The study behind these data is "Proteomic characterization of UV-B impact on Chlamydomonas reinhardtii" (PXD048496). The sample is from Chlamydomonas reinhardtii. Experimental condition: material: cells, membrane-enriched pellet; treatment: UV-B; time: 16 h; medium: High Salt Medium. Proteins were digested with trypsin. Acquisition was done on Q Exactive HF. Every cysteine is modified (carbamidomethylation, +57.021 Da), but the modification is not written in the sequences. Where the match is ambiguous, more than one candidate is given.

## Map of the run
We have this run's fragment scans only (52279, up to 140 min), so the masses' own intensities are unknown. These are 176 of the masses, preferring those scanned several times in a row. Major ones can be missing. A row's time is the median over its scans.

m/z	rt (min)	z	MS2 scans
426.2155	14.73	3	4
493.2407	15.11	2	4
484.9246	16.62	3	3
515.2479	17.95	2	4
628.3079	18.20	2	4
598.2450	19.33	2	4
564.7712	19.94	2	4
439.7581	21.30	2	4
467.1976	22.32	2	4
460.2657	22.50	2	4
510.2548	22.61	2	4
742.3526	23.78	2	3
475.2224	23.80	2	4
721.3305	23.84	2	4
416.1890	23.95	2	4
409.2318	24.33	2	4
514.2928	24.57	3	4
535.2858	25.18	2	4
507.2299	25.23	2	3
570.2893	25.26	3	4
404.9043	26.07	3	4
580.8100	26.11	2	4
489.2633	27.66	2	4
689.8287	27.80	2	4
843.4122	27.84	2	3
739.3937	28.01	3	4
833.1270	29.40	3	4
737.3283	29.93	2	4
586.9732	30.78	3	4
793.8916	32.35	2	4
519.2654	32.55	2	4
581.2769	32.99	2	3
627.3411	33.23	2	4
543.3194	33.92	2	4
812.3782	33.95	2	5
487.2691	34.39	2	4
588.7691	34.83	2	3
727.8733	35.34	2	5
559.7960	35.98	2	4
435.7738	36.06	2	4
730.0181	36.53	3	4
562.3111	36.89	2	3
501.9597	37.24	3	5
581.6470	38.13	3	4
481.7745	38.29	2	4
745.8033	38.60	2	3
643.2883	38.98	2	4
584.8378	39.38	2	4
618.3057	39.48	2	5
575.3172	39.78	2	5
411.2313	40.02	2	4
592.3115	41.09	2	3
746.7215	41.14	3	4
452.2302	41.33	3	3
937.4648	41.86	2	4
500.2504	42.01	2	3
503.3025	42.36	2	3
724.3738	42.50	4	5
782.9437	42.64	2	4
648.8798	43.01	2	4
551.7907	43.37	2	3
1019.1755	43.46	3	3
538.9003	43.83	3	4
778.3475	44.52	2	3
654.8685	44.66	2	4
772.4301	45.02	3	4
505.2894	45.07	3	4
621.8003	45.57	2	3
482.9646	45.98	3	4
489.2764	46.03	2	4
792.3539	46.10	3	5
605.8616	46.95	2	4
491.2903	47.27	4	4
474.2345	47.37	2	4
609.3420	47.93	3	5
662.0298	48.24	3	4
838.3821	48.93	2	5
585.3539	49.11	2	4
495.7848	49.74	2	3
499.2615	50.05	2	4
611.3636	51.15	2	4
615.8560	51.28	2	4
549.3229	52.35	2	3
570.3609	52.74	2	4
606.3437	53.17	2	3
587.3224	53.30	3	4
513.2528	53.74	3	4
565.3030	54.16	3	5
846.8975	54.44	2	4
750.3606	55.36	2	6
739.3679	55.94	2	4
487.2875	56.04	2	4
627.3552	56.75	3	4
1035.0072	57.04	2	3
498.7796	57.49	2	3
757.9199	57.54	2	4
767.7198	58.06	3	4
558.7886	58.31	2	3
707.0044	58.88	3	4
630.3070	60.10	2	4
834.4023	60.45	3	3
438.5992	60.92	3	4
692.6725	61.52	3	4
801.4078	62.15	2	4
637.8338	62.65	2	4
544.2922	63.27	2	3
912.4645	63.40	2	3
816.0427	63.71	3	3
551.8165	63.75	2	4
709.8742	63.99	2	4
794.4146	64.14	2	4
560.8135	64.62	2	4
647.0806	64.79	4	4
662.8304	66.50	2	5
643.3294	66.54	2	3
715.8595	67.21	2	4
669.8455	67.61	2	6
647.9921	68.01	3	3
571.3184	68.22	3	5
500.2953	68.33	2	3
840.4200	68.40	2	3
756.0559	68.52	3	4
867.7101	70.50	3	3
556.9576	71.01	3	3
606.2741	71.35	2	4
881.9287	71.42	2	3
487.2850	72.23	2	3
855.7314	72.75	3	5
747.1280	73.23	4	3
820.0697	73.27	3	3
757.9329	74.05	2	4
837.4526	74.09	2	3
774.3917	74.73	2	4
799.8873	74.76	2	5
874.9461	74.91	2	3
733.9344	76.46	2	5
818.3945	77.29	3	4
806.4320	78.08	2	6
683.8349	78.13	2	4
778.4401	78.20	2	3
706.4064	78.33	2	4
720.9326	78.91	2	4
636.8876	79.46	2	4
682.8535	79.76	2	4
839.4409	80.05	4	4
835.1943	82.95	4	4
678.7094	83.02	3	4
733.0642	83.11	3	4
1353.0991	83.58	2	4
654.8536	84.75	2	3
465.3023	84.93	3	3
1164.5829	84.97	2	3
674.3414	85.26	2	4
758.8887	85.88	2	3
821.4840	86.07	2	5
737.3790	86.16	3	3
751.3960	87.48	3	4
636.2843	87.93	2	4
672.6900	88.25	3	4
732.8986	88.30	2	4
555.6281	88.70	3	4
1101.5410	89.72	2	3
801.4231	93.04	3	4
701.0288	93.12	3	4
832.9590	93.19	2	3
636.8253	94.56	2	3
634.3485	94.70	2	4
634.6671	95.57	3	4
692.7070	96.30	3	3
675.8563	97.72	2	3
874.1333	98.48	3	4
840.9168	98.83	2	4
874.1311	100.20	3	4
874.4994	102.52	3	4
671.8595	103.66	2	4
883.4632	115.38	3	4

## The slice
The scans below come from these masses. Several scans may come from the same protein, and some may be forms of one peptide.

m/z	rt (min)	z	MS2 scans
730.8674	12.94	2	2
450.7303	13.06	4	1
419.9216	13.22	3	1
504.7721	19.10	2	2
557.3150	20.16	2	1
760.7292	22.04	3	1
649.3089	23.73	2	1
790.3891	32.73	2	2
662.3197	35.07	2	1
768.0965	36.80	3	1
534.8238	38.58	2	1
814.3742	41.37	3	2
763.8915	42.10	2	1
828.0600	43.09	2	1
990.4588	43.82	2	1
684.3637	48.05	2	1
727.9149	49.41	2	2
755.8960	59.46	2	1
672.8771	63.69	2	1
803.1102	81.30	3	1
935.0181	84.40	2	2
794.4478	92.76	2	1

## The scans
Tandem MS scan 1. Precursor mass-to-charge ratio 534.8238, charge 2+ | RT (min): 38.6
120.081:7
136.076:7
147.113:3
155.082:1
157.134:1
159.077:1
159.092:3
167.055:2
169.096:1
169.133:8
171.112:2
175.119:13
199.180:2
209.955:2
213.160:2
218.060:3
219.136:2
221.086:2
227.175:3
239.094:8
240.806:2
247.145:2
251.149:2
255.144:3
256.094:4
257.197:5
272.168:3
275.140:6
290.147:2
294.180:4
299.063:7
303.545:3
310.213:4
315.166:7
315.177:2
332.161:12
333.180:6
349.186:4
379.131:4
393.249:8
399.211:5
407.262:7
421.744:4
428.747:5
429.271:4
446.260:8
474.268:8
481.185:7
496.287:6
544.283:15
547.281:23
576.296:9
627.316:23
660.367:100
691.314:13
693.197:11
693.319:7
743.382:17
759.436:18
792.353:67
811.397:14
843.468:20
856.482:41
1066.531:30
What each peak is: 175.119 = y1 +R, 547.281 = y5, 660.367 = y6 +I, 759.436 = y7 +V, 856.482 = y8 +P, 428.747 = y8++, 213.160 = b2 +VL, 310.213 = b3 +P
Match: VLPVISEVGR [99%]
Source protein: Uncharacterized protein (CHLRE_16g685277v5, A8JA80)

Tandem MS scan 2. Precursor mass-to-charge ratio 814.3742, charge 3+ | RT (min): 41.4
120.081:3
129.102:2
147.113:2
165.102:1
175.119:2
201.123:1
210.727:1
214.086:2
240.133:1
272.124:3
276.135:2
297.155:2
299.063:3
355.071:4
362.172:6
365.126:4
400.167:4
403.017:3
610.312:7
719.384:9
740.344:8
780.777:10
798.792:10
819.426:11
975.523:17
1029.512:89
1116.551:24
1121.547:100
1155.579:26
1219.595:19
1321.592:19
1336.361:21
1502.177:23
What each peak is: 147.113 = y1 +K, 819.426 = y8, 975.523 = y10 +GV, 1219.595 = y12 +PM(+15.99), 610.312 = y12++, 272.124 = b3 +VGD, 201.123 = y2-NH3, 129.102 = a2, 120.081 = Imm-F
Match: VGDFPGAASCM(+15.99)LPM(+15.99)GVTSENVAAK [60%]; none of these [40%]
Source protein: acetyl-CoA C-acyltransferase (CHLRE_17g723650v5, A8J6J6), if the peptide is right

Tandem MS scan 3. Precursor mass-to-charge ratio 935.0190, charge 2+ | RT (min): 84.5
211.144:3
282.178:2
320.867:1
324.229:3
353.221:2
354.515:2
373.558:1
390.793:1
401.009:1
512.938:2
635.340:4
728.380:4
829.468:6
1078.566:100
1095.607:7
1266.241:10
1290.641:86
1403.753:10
What each peak is: 635.340 = y5, 1078.566 = y9, 1290.641 = y11 +PD, 1403.753 = y12 +L, 353.221 = b4, 211.144 = internal PI, 282.178 = internal LAP, 324.229 = internal PIL
Match: ALAPILPDPAQFPYTVR [90%]
Source protein: polyribonucleotide nucleotidyltransferase (PNP, Q1G2Y1)

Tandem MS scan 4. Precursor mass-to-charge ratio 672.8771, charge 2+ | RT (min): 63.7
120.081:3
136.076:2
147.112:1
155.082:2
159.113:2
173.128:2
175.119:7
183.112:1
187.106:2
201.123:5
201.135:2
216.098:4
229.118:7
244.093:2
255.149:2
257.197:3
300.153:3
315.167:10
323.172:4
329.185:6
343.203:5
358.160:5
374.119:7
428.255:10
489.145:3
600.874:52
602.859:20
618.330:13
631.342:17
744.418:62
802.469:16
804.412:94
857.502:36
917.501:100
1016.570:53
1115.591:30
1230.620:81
What each peak is: 175.119 = y1 +R, 343.203 = y3 +AP, 618.330 = y5 +FQ, 804.412 = y6 +W, 917.501 = y7 +L, 1016.570 = y8 +V, 201.123 = b2 +IS, 329.185 = b3 +Q, 428.255 = b4 +V, 255.149 = y2-NH3, 183.112 = b2-H2O, 173.128 = a2, 216.098 = internal SQ, 315.167 = internal SQV, 120.081 = Imm-F
Match: ISQVLWFQAPR [99%]
Source protein: Uncharacterized protein (CHLRE_04g217800v5, A0A2K3DTE3)

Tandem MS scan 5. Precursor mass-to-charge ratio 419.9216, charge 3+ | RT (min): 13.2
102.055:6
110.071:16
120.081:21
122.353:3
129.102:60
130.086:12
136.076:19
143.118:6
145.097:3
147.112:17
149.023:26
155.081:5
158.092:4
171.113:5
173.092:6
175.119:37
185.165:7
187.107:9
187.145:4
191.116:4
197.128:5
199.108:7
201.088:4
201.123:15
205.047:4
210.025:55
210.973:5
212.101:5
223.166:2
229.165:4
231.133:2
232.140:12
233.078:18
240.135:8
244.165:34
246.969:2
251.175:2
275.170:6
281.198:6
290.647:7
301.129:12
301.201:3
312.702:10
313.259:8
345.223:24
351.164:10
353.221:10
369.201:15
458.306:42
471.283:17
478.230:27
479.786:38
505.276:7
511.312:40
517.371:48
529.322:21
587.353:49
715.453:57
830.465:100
What each peak is: 175.119 = y1 +R, 232.140 = y2 +G, 345.223 = y3 +L, 458.306 = y4 +L, 587.353 = y5 +E, 715.453 = y6 +K, 830.465 = y7 +D, 479.786 = y8++ +K, 529.322 = y9++ +V, 201.123 = b2 +SI, 158.092 = y1-NH3, 143.118 = internal LG-CO, 171.113 = internal LG, 102.055 = Imm-E
Match: SIVKDKELLGR [99%]
Source protein: Uncharacterized protein (CHLRE_17g731350v5, A0A2K3CQZ5)

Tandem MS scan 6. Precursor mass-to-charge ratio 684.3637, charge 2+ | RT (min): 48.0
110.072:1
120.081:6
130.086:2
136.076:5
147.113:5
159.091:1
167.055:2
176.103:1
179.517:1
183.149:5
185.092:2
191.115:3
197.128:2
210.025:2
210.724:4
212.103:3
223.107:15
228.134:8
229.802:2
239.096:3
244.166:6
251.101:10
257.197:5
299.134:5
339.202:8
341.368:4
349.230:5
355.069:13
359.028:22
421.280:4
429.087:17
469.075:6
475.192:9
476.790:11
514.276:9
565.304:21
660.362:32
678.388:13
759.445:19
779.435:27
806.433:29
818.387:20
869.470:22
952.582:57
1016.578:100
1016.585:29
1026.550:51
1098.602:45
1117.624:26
What each peak is: 147.113 = y1 +K, 565.304 = y5, 678.388 = y6 +I, 806.433 = y7 +Q, 1016.578 = y9 +PL, 1117.624 = y10 +T, 251.101 = b2 +SY, 130.086 = y1-NH3, 952.582 = y9-CH4SO, 223.107 = a2, 339.202 = internal PLQ, 136.076 = Imm-Y
Match: SYTPLQISM(+15.99)ALK [99%]
Source protein: a variant or close relative of polyribonucleotide nucleotidyltransferase (PNP, Q1G2Y1)

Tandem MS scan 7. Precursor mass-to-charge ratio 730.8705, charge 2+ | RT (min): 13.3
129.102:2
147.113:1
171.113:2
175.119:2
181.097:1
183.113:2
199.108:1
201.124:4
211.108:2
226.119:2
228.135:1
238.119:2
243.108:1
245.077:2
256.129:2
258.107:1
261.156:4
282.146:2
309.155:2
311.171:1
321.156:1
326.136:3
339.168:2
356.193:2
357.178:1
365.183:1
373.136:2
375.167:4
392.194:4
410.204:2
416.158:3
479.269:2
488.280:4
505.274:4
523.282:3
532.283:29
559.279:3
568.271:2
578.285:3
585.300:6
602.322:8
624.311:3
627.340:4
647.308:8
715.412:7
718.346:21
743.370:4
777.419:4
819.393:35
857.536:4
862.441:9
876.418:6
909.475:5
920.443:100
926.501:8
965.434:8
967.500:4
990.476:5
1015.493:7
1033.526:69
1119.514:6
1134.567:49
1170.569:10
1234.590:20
What each peak is: 175.119 = y1 +R, 532.283 = y5, 647.308 = y6 +D, 718.346 = y7 +A, 819.393 = y8 +T, 410.204 = y8++, 920.443 = y9 +T, 1033.526 = y10 +L, 1134.567 = y11 +T, 226.119 = b3 +AGP, 559.279 = y11-NH3++, 309.155 = b4-H2O, 523.282 = b6-H2O, 171.113 = internal PT-CO, 181.097 = internal PT-H2O, 199.108 = internal PT, 238.119 = internal GPT-H2O, 256.129 = internal GPT, 357.178 = internal GPTT
Match: AGPTTLTTADGATQR [99%]
Source protein: Uncharacterized protein (CHLRE_02g087150v5, A0A2K3E125)
Likely co-fragmented peptide: EVDEQM(+15.99)LNVQNK/2 at m/z 731.85, with 147.113 = y1, 261.156 = y2, 488.280 = y4, 602.322 = y5, 715.412 = y6, 862.441 = y7

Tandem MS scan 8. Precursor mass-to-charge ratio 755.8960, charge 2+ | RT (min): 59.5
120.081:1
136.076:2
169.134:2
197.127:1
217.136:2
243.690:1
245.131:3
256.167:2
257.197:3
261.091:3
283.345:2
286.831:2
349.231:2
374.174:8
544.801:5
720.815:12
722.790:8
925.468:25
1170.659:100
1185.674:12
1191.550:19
What each peak is: 925.468 = y9, 245.131 = b2 +LM, 374.174 = b3 +E, 217.136 = a2, 136.076 = Imm-Y
Match: LMELVGDSLTAAYK [60%]; none of these [40%]
Source protein: polyribonucleotide nucleotidyltransferase (PNP, Q1G2Y1), if the peptide is right

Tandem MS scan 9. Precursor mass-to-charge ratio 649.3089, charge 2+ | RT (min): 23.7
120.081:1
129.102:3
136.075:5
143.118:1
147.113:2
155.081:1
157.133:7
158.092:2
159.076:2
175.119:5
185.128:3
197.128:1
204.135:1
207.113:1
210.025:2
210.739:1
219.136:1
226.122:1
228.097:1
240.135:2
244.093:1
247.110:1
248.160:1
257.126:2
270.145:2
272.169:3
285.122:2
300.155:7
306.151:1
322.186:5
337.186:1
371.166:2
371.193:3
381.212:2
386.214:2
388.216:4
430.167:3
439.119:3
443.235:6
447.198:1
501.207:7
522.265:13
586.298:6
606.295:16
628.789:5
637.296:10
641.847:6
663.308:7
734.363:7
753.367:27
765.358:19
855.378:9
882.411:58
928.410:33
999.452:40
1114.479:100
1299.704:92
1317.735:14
What each peak is: 175.119 = y1 +R, 386.214 = y3 +PN, 443.235 = y4 +G, 606.295 = y5 +Y, 753.367 = y6 +F, 882.411 = y7 +E, 159.076 = b2 +AS, 158.092 = y1-NH3, 228.097 = b3-H2O, 285.122 = b4-H2O, 300.155 = internal GIE, 120.081 = Imm-F, 136.075 = Imm-Y
Match: ASSGIEFYGPNR [90%]
Source protein: Chlorophyll a-b binding protein, chloroplastic (LhcII-1.3, Q93WL4)

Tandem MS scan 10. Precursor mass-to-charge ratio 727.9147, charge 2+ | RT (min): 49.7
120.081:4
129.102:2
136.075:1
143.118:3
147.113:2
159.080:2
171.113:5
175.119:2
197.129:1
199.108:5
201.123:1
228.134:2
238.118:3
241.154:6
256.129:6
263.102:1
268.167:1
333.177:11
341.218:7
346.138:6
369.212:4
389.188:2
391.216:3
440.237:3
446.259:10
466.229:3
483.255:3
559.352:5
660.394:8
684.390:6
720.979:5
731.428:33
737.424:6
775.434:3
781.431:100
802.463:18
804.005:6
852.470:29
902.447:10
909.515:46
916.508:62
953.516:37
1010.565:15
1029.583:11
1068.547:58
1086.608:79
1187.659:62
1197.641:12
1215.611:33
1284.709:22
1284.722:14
What each peak is: 147.113 = y1 +K, 333.177 = y3 +GE, 446.259 = y4 +I, 559.352 = y5 +L, 660.394 = y6 +T, 731.428 = y7 +A, 802.463 = y8 +A, 916.508 = y9 +N, 1029.583 = y10 +L, 1086.608 = y11 +G, 1187.659 = y12 +T, 1284.722 = y13 +P, 171.113 = b2 +AV, 268.167 = b3 +P, 369.212 = b4 +T, 129.102 = y1-H2O, 143.118 = a2, 341.218 = a4, 197.129 = internal VP, 199.108 = internal PT, 228.134 = internal LN, 238.118 = internal PTG-H2O, 256.129 = internal PTG, 483.255 = internal PTGLN
Match: AVPTGLNAATLIGEK [99%]
Source protein: Uncharacterized protein (CHLRE_06g293850v5, A8JFK6)

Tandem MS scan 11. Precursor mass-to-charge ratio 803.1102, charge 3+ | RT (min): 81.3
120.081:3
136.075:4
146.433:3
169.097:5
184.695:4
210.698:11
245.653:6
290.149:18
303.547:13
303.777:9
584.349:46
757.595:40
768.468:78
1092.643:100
What each peak is: 584.349 = y6, 768.468 = y8 +AI, 1092.643 = y12, 290.149 = b3 +AFA, 169.097 = internal PA, 120.081 = Imm-F
Match: AFAAVGVDPAIM(+15.99)GVGPAVAIPAAVAR [60%]; none of these [40%]
Source protein: acetyl-CoA C-acyltransferase (CHLRE_17g723650v5, A8J6J6), if the peptide is right

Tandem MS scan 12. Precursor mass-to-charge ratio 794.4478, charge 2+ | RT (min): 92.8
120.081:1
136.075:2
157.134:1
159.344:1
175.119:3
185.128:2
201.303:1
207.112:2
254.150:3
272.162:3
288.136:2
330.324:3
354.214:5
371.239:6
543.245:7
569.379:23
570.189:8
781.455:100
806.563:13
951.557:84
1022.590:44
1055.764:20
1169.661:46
What each peak is: 175.119 = y1 +R, 371.239 = y3 +PV, 569.379 = y5 +VV, 781.455 = y7 +PD, 951.557 = y9 +GI, 1022.590 = y10 +A, 1169.661 = y11 +F, 185.128 = b2 +IA, 272.162 = b3 +S, 354.214 = y3-NH3, 254.150 = b3-H2O, 157.134 = a2, 120.081 = Imm-F
Match: IASFFAGIPDVVPVR [99%]
Source protein: acetyl-CoA C-acyltransferase (CHLRE_17g723650v5, A8J6J6)

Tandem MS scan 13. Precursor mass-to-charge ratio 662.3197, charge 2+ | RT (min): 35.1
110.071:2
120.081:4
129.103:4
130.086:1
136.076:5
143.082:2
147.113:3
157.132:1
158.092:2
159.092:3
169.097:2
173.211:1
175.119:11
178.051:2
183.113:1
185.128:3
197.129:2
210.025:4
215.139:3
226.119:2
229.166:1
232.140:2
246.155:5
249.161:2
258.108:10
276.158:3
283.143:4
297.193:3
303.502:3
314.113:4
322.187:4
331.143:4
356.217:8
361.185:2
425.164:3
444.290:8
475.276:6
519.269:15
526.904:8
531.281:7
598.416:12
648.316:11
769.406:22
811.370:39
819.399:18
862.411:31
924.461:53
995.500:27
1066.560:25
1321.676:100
What each peak is: 175.119 = y1 +R, 519.269 = y4 +ASW, 648.316 = y5 +E, 811.370 = y6 +Y, 924.461 = y7 +L, 995.500 = y8 +A, 143.082 = b2 +AA, 258.108 = b3 +D, 158.092 = y1-NH3, 136.076 = Imm-Y, 159.092 = Imm-W
Match: AADAALYEASWR [99%]
Source protein: CTP synthase (CHLRE_09g406050v5, A0A2K3DF88)

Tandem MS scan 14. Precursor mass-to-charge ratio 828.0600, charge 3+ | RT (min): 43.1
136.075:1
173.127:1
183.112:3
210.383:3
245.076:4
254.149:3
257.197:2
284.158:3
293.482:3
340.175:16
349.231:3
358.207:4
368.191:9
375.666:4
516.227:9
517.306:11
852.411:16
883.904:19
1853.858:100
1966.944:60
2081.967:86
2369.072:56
What each peak is: 517.306 = y5, 883.904 = y17++, 1853.858 = y18 +S, 1966.944 = y19 +L, 2081.967 = y20 +D, 2369.072 = y23 +SAE, 516.227 = b5, 358.207 = y3-NH3, 183.112 = b2-H2O, 254.149 = b3-H2O, 173.127 = a2, 245.076 = internal ED
Match: LSAEDLSGADRSDVGFETDAAISR [90%]
Source protein: LsmAD domain-containing protein (CHLRE_01g063997v5, A0A2K3E8H7)

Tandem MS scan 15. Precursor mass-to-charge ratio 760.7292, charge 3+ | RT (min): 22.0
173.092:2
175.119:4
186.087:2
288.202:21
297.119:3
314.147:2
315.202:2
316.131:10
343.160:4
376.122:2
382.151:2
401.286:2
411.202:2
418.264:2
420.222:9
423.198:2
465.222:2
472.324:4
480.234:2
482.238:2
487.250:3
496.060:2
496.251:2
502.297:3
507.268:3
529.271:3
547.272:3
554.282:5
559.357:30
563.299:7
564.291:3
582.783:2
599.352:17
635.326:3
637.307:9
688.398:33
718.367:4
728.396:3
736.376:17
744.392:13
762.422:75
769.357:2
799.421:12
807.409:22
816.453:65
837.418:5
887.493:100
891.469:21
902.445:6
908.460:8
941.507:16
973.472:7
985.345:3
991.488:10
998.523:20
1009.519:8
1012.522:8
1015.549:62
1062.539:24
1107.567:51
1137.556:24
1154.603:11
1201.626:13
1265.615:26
What each peak is: 175.119 = y1 +R, 288.202 = y2 +L, 401.286 = y3 +L, 472.324 = y4 +A, 559.357 = y5 +S, 688.398 = y6 +E, 816.453 = y7 +Q, 887.493 = y8 +A, 1015.549 = y9 +Q, 173.092 = b2 +AT, 637.307 = b8, 736.376 = b9 +V, 807.409 = b10 +A, 908.460 = b11 +T, 1137.556 = b14 +TAG, 1265.615 = b15 +Q, 799.421 = y7-NH3, 998.523 = y9-NH3, 563.299 = y10-H2O++, 411.202 = b6-H2O, 482.238 = b7-H2O, 718.367 = b9-H2O, 991.488 = b12-H2O, 496.251 = b12-H2O++, 1062.539 = b13-H2O, 186.087 = internal GQ, 314.147 = internal GQQ
Match: ATGAGAAHVATTAGQQAQESALLR [99%]
Source protein: Uncharacterized protein (CHLRE_02g087150v5, A0A2K3E125)

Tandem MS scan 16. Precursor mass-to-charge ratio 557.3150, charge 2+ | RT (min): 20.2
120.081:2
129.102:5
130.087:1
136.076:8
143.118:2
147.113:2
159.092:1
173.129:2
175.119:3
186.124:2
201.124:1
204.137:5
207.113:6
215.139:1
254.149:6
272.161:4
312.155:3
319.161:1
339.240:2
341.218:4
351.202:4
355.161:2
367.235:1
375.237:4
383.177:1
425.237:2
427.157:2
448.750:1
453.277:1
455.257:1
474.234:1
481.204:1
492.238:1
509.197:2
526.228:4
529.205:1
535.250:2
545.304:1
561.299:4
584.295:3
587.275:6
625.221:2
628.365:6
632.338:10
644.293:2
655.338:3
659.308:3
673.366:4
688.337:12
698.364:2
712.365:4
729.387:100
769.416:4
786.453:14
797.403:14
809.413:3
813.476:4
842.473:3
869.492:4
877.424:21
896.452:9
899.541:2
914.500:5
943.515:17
What each peak is: 175.119 = y1 +R, 375.237 = y3 +IS, 561.299 = y5 +AD, 632.338 = y6 +A, 729.387 = y7 +P, 842.473 = y8 +L, 943.515 = y9 +T, 272.161 = b3 +VAT, 712.365 = y7-NH3, 254.149 = b3-H2O, 367.235 = b4-H2O, 143.118 = a2, 173.129 = internal IS-CO, 201.124 = internal IS, 215.139 = internal TL, 355.161 = internal PAAD
Match: VATLPAADISR [99%]
Source protein: Uncharacterized protein (CHLRE_02g087150v5, A0A2K3E125)

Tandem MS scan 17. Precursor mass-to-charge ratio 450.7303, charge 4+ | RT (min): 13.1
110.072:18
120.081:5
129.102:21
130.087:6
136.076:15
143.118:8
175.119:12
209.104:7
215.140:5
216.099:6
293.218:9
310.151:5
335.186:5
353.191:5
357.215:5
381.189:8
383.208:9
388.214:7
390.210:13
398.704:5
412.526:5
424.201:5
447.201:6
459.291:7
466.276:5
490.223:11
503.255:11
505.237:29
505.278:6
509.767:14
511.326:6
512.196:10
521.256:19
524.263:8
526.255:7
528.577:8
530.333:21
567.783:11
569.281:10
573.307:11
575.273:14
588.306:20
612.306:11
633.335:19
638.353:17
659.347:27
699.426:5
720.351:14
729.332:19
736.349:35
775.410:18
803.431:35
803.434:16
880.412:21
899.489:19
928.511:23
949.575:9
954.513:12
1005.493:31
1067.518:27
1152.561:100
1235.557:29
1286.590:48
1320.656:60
What each peak is: 175.119 = y1 +R, 390.210 = y3 +QS, 505.237 = y4 +D, 633.335 = y5 +K, 803.434 = y7 +GL, 1005.493 = y9 +SD, 503.255 = y9++, 1152.561 = y10 +F, 612.306 = y11++ +A, 1320.656 = y12 +P, 567.783 = y10-H2O++, 720.351 = y13-H2O++, 143.118 = a2, 310.151 = internal TAH, 357.215 = internal LKD, 381.189 = internal ATAH, 110.072 = Imm-H, 120.081 = Imm-F
Match: VATAHPAFSDGLKDQSR [99%]
Source protein: DJ-1/PfpI domain-containing protein (CHLRE_01g056331v5, A0A2K3E8F4)

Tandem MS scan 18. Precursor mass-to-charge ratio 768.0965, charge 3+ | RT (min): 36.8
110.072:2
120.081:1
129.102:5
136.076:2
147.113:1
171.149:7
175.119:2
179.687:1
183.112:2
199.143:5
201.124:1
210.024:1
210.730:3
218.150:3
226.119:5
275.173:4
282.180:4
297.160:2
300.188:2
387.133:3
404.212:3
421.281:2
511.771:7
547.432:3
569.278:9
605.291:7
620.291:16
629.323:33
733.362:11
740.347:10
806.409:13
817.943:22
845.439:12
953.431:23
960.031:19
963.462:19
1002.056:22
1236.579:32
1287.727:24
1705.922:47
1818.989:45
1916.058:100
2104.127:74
What each peak is: 147.113 = y1 +K, 218.150 = y2 +A, 275.173 = y3 +G, 404.212 = y4 +E, 629.323 = y6 +PQ, 817.943 = y15++, 1705.922 = y16 +A, 1818.989 = y17 +L, 1916.058 = y18 +P, 1002.056 = y19++ +S, 2104.127 = y20 +T, 199.143 = b2 +VV, 300.188 = b3 +T, 129.102 = y1-H2O, 201.124 = y2-NH3, 740.347 = y7-NH3, 282.180 = b3-H2O, 171.149 = a2, 226.119 = internal QP
Match: VVTSPLAPDRPLTVVQPQEGAK [99%]
Source protein: Uncharacterized protein (CHLRE_14g611950v5, A0A2K3CXA5)
Likely co-fragmented peptide: DKGGLSEEHLAAMTEITGDEAK/3 at m/z 768.03, with 620.291 = y6, 953.431 = b9, 963.462 = y9, 1236.579 = y12

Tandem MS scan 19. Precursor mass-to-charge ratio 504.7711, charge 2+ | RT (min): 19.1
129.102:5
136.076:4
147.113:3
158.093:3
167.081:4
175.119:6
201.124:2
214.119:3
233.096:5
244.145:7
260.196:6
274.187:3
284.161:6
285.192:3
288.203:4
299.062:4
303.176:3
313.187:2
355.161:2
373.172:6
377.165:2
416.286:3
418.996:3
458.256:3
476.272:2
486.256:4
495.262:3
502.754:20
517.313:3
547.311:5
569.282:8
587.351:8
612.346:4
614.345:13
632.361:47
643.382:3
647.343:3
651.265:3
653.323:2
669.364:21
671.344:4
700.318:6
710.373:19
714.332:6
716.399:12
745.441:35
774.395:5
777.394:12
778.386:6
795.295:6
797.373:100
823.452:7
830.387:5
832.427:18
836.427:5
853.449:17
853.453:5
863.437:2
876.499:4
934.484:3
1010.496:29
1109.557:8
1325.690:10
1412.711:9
What each peak is: 147.113 = y1 +K, 260.196 = y2 +L, 476.272 = y4 +DT, 547.311 = y5 +A, 710.373 = y6 +Y, 823.452 = y7 +L, 129.102 = y1-H2O, 458.256 = y4-H2O, 158.093 = a2, 136.076 = Imm-Y
Match: NALYADTLK [90%]
Source protein: 26S proteasome regulatory subunit RPN7 (CHLRE_13g581450v5, A0A2K3D0E5)

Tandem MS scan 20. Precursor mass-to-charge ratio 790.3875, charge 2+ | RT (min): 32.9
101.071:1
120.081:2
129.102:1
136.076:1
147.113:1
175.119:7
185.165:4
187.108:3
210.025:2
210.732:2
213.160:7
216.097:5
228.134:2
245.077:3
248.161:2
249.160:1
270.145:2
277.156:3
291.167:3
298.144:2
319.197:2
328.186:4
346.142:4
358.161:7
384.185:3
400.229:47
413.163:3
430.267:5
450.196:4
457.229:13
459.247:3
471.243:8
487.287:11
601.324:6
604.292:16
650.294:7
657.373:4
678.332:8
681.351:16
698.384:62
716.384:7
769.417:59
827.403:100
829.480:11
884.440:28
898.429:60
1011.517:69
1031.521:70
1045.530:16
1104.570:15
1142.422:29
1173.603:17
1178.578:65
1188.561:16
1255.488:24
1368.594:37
What each peak is: 147.113 = y1 +K, 430.267 = y4 +PSV, 487.287 = y5 +G, 601.324 = y6 +N, 698.384 = y7 +P, 769.417 = y8 +A, 884.440 = y9 +D, 1031.521 = y10 +F, 1178.578 = y11 +F, 187.108 = b2 +VS, 129.102 = y1-H2O, 681.351 = y7-NH3, 384.185 = b4-H2O, 678.332 = b6-H2O, 450.196 = internal SSQF, 101.071 = Imm-Q, 120.081 = Imm-F
Match: VSSQFFDAPNGPSVK [99%]
Source protein: Uncharacterized protein (CHLRE_06g293850v5, A8JFK6)

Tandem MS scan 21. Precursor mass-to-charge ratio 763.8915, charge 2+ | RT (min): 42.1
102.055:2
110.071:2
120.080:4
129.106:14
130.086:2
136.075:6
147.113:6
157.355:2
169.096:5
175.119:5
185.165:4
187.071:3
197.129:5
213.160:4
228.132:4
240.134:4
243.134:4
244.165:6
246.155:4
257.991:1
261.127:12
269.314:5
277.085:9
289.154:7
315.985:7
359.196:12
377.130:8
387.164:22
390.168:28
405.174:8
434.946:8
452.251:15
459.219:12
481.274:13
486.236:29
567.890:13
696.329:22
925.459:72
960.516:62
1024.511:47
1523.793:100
What each peak is: 147.113 = y1 +K, 452.251 = y4 +AAY, 925.459 = y9, 261.127 = b2 +LM(+15.99), 390.168 = b3 +E, 130.086 = y1-NH3, 197.129 = b2-CH4SO, 102.055 = Imm-E, 136.075 = Imm-Y
Match: LM(+15.99)ELVGDSLTAAYK [90%]
Source protein: polyribonucleotide nucleotidyltransferase (PNP, Q1G2Y1)

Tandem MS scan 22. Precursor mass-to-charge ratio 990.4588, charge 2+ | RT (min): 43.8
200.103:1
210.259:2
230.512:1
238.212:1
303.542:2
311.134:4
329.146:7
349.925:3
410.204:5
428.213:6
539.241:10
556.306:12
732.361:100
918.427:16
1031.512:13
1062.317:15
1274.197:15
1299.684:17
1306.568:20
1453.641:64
What each peak is: 732.361 = y8, 918.427 = y10 +AD, 1031.512 = y11 +I, 1306.568 = y13 +DC, 1453.641 = y14 +F, 329.146 = b3 +EAQ, 428.213 = b4 +V, 311.134 = b3-H2O, 410.204 = b4-H2O, 200.103 = internal AQ
Match: EAQVVFDCIADPASGASSR [90%]
Source protein: Uncharacterized protein (CHLRE_02g087150v5, A0A2K3E125)

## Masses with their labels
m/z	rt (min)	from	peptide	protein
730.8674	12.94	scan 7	AGPTTLTTADGATQR	Uncharacterized protein (A0A2K3E125)
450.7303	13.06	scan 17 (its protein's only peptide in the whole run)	VATAHPAFSDGLKDQSR	DJ-1/PfpI domain-containing protein (A0A2K3E8F4) (rests on one peptide)
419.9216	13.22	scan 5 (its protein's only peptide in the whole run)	SIVKDKELLGR	Uncharacterized protein (A0A2K3CQZ5) (rests on one peptide)
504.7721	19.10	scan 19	NALYADTLK	26S proteasome regulatory subunit RPN7 (A0A2K3D0E5)
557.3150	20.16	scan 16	VATLPAADISR	Uncharacterized protein (A0A2K3E125)
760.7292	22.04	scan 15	ATGAGAAHVATTAGQQAQESALLR	Uncharacterized protein (A0A2K3E125)
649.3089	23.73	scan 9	ASSGIEFYGPNR	LhcII-1.3
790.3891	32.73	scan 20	VSSQFFDAPNGPSVK	Uncharacterized protein (A8JFK6)
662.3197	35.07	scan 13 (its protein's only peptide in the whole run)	AADAALYEASWR	CTP synthase (A0A2K3DF88) (rests on one peptide)
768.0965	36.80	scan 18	VVTSPLAPDRPLTVVQPQEGAK	Uncharacterized protein (A0A2K3CXA5)
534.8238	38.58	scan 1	VLPVISEVGR	Uncharacterized protein (A8JA80)
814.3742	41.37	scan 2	VGDFPGAASCM(+15.99)LPM(+15.99)GVTSENVAAK (uncertain)	acetyl-CoA C-acyltransferase (A8J6J6), if the peptide is right
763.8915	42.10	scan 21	LM(+15.99)ELVGDSLTAAYK	PNP
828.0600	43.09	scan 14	LSAEDLSGADRSDVGFETDAAISR	LsmAD domain-containing protein (A0A2K3E8H7)
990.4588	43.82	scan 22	EAQVVFDCIADPASGASSR	Uncharacterized protein (A0A2K3E125)
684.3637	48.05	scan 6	SYTPLQISM(+15.99)ALK	a variant or close relative of PNP
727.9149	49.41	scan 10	AVPTGLNAATLIGEK	Uncharacterized protein (A8JFK6)
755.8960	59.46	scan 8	LMELVGDSLTAAYK (uncertain)	PNP, if the peptide is right
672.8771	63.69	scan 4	ISQVLWFQAPR	Uncharacterized protein (A0A2K3DTE3)
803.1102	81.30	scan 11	AFAAVGVDPAIM(+15.99)GVGPAVAIPAAVAR (uncertain)	acetyl-CoA C-acyltransferase (A8J6J6), if the peptide is right
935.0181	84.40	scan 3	ALAPILPDPAQFPYTVR	PNP
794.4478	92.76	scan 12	IASFFAGIPDVVPVR	acetyl-CoA C-acyltransferase (A8J6J6)

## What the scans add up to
- Scans 3, 6 and 21: 3 peptides of polyribonucleotide nucleotidyltransferase (PNP, Q1G2Y1) or of its close relatives. Scan 8 may belong here too.
- Scans 7, 15, 16 and 22: 4 peptides of Uncharacterized protein (CHLRE_02g087150v5, A0A2K3E125). These scans cover residues 205-215 and 239-296 of its 578 residues.
- Scans 10 and 20: 2 peptides of Uncharacterized protein (CHLRE_06g293850v5, A8JFK6). These scans cover residues 27-41 and 122-136 of its 279 residues.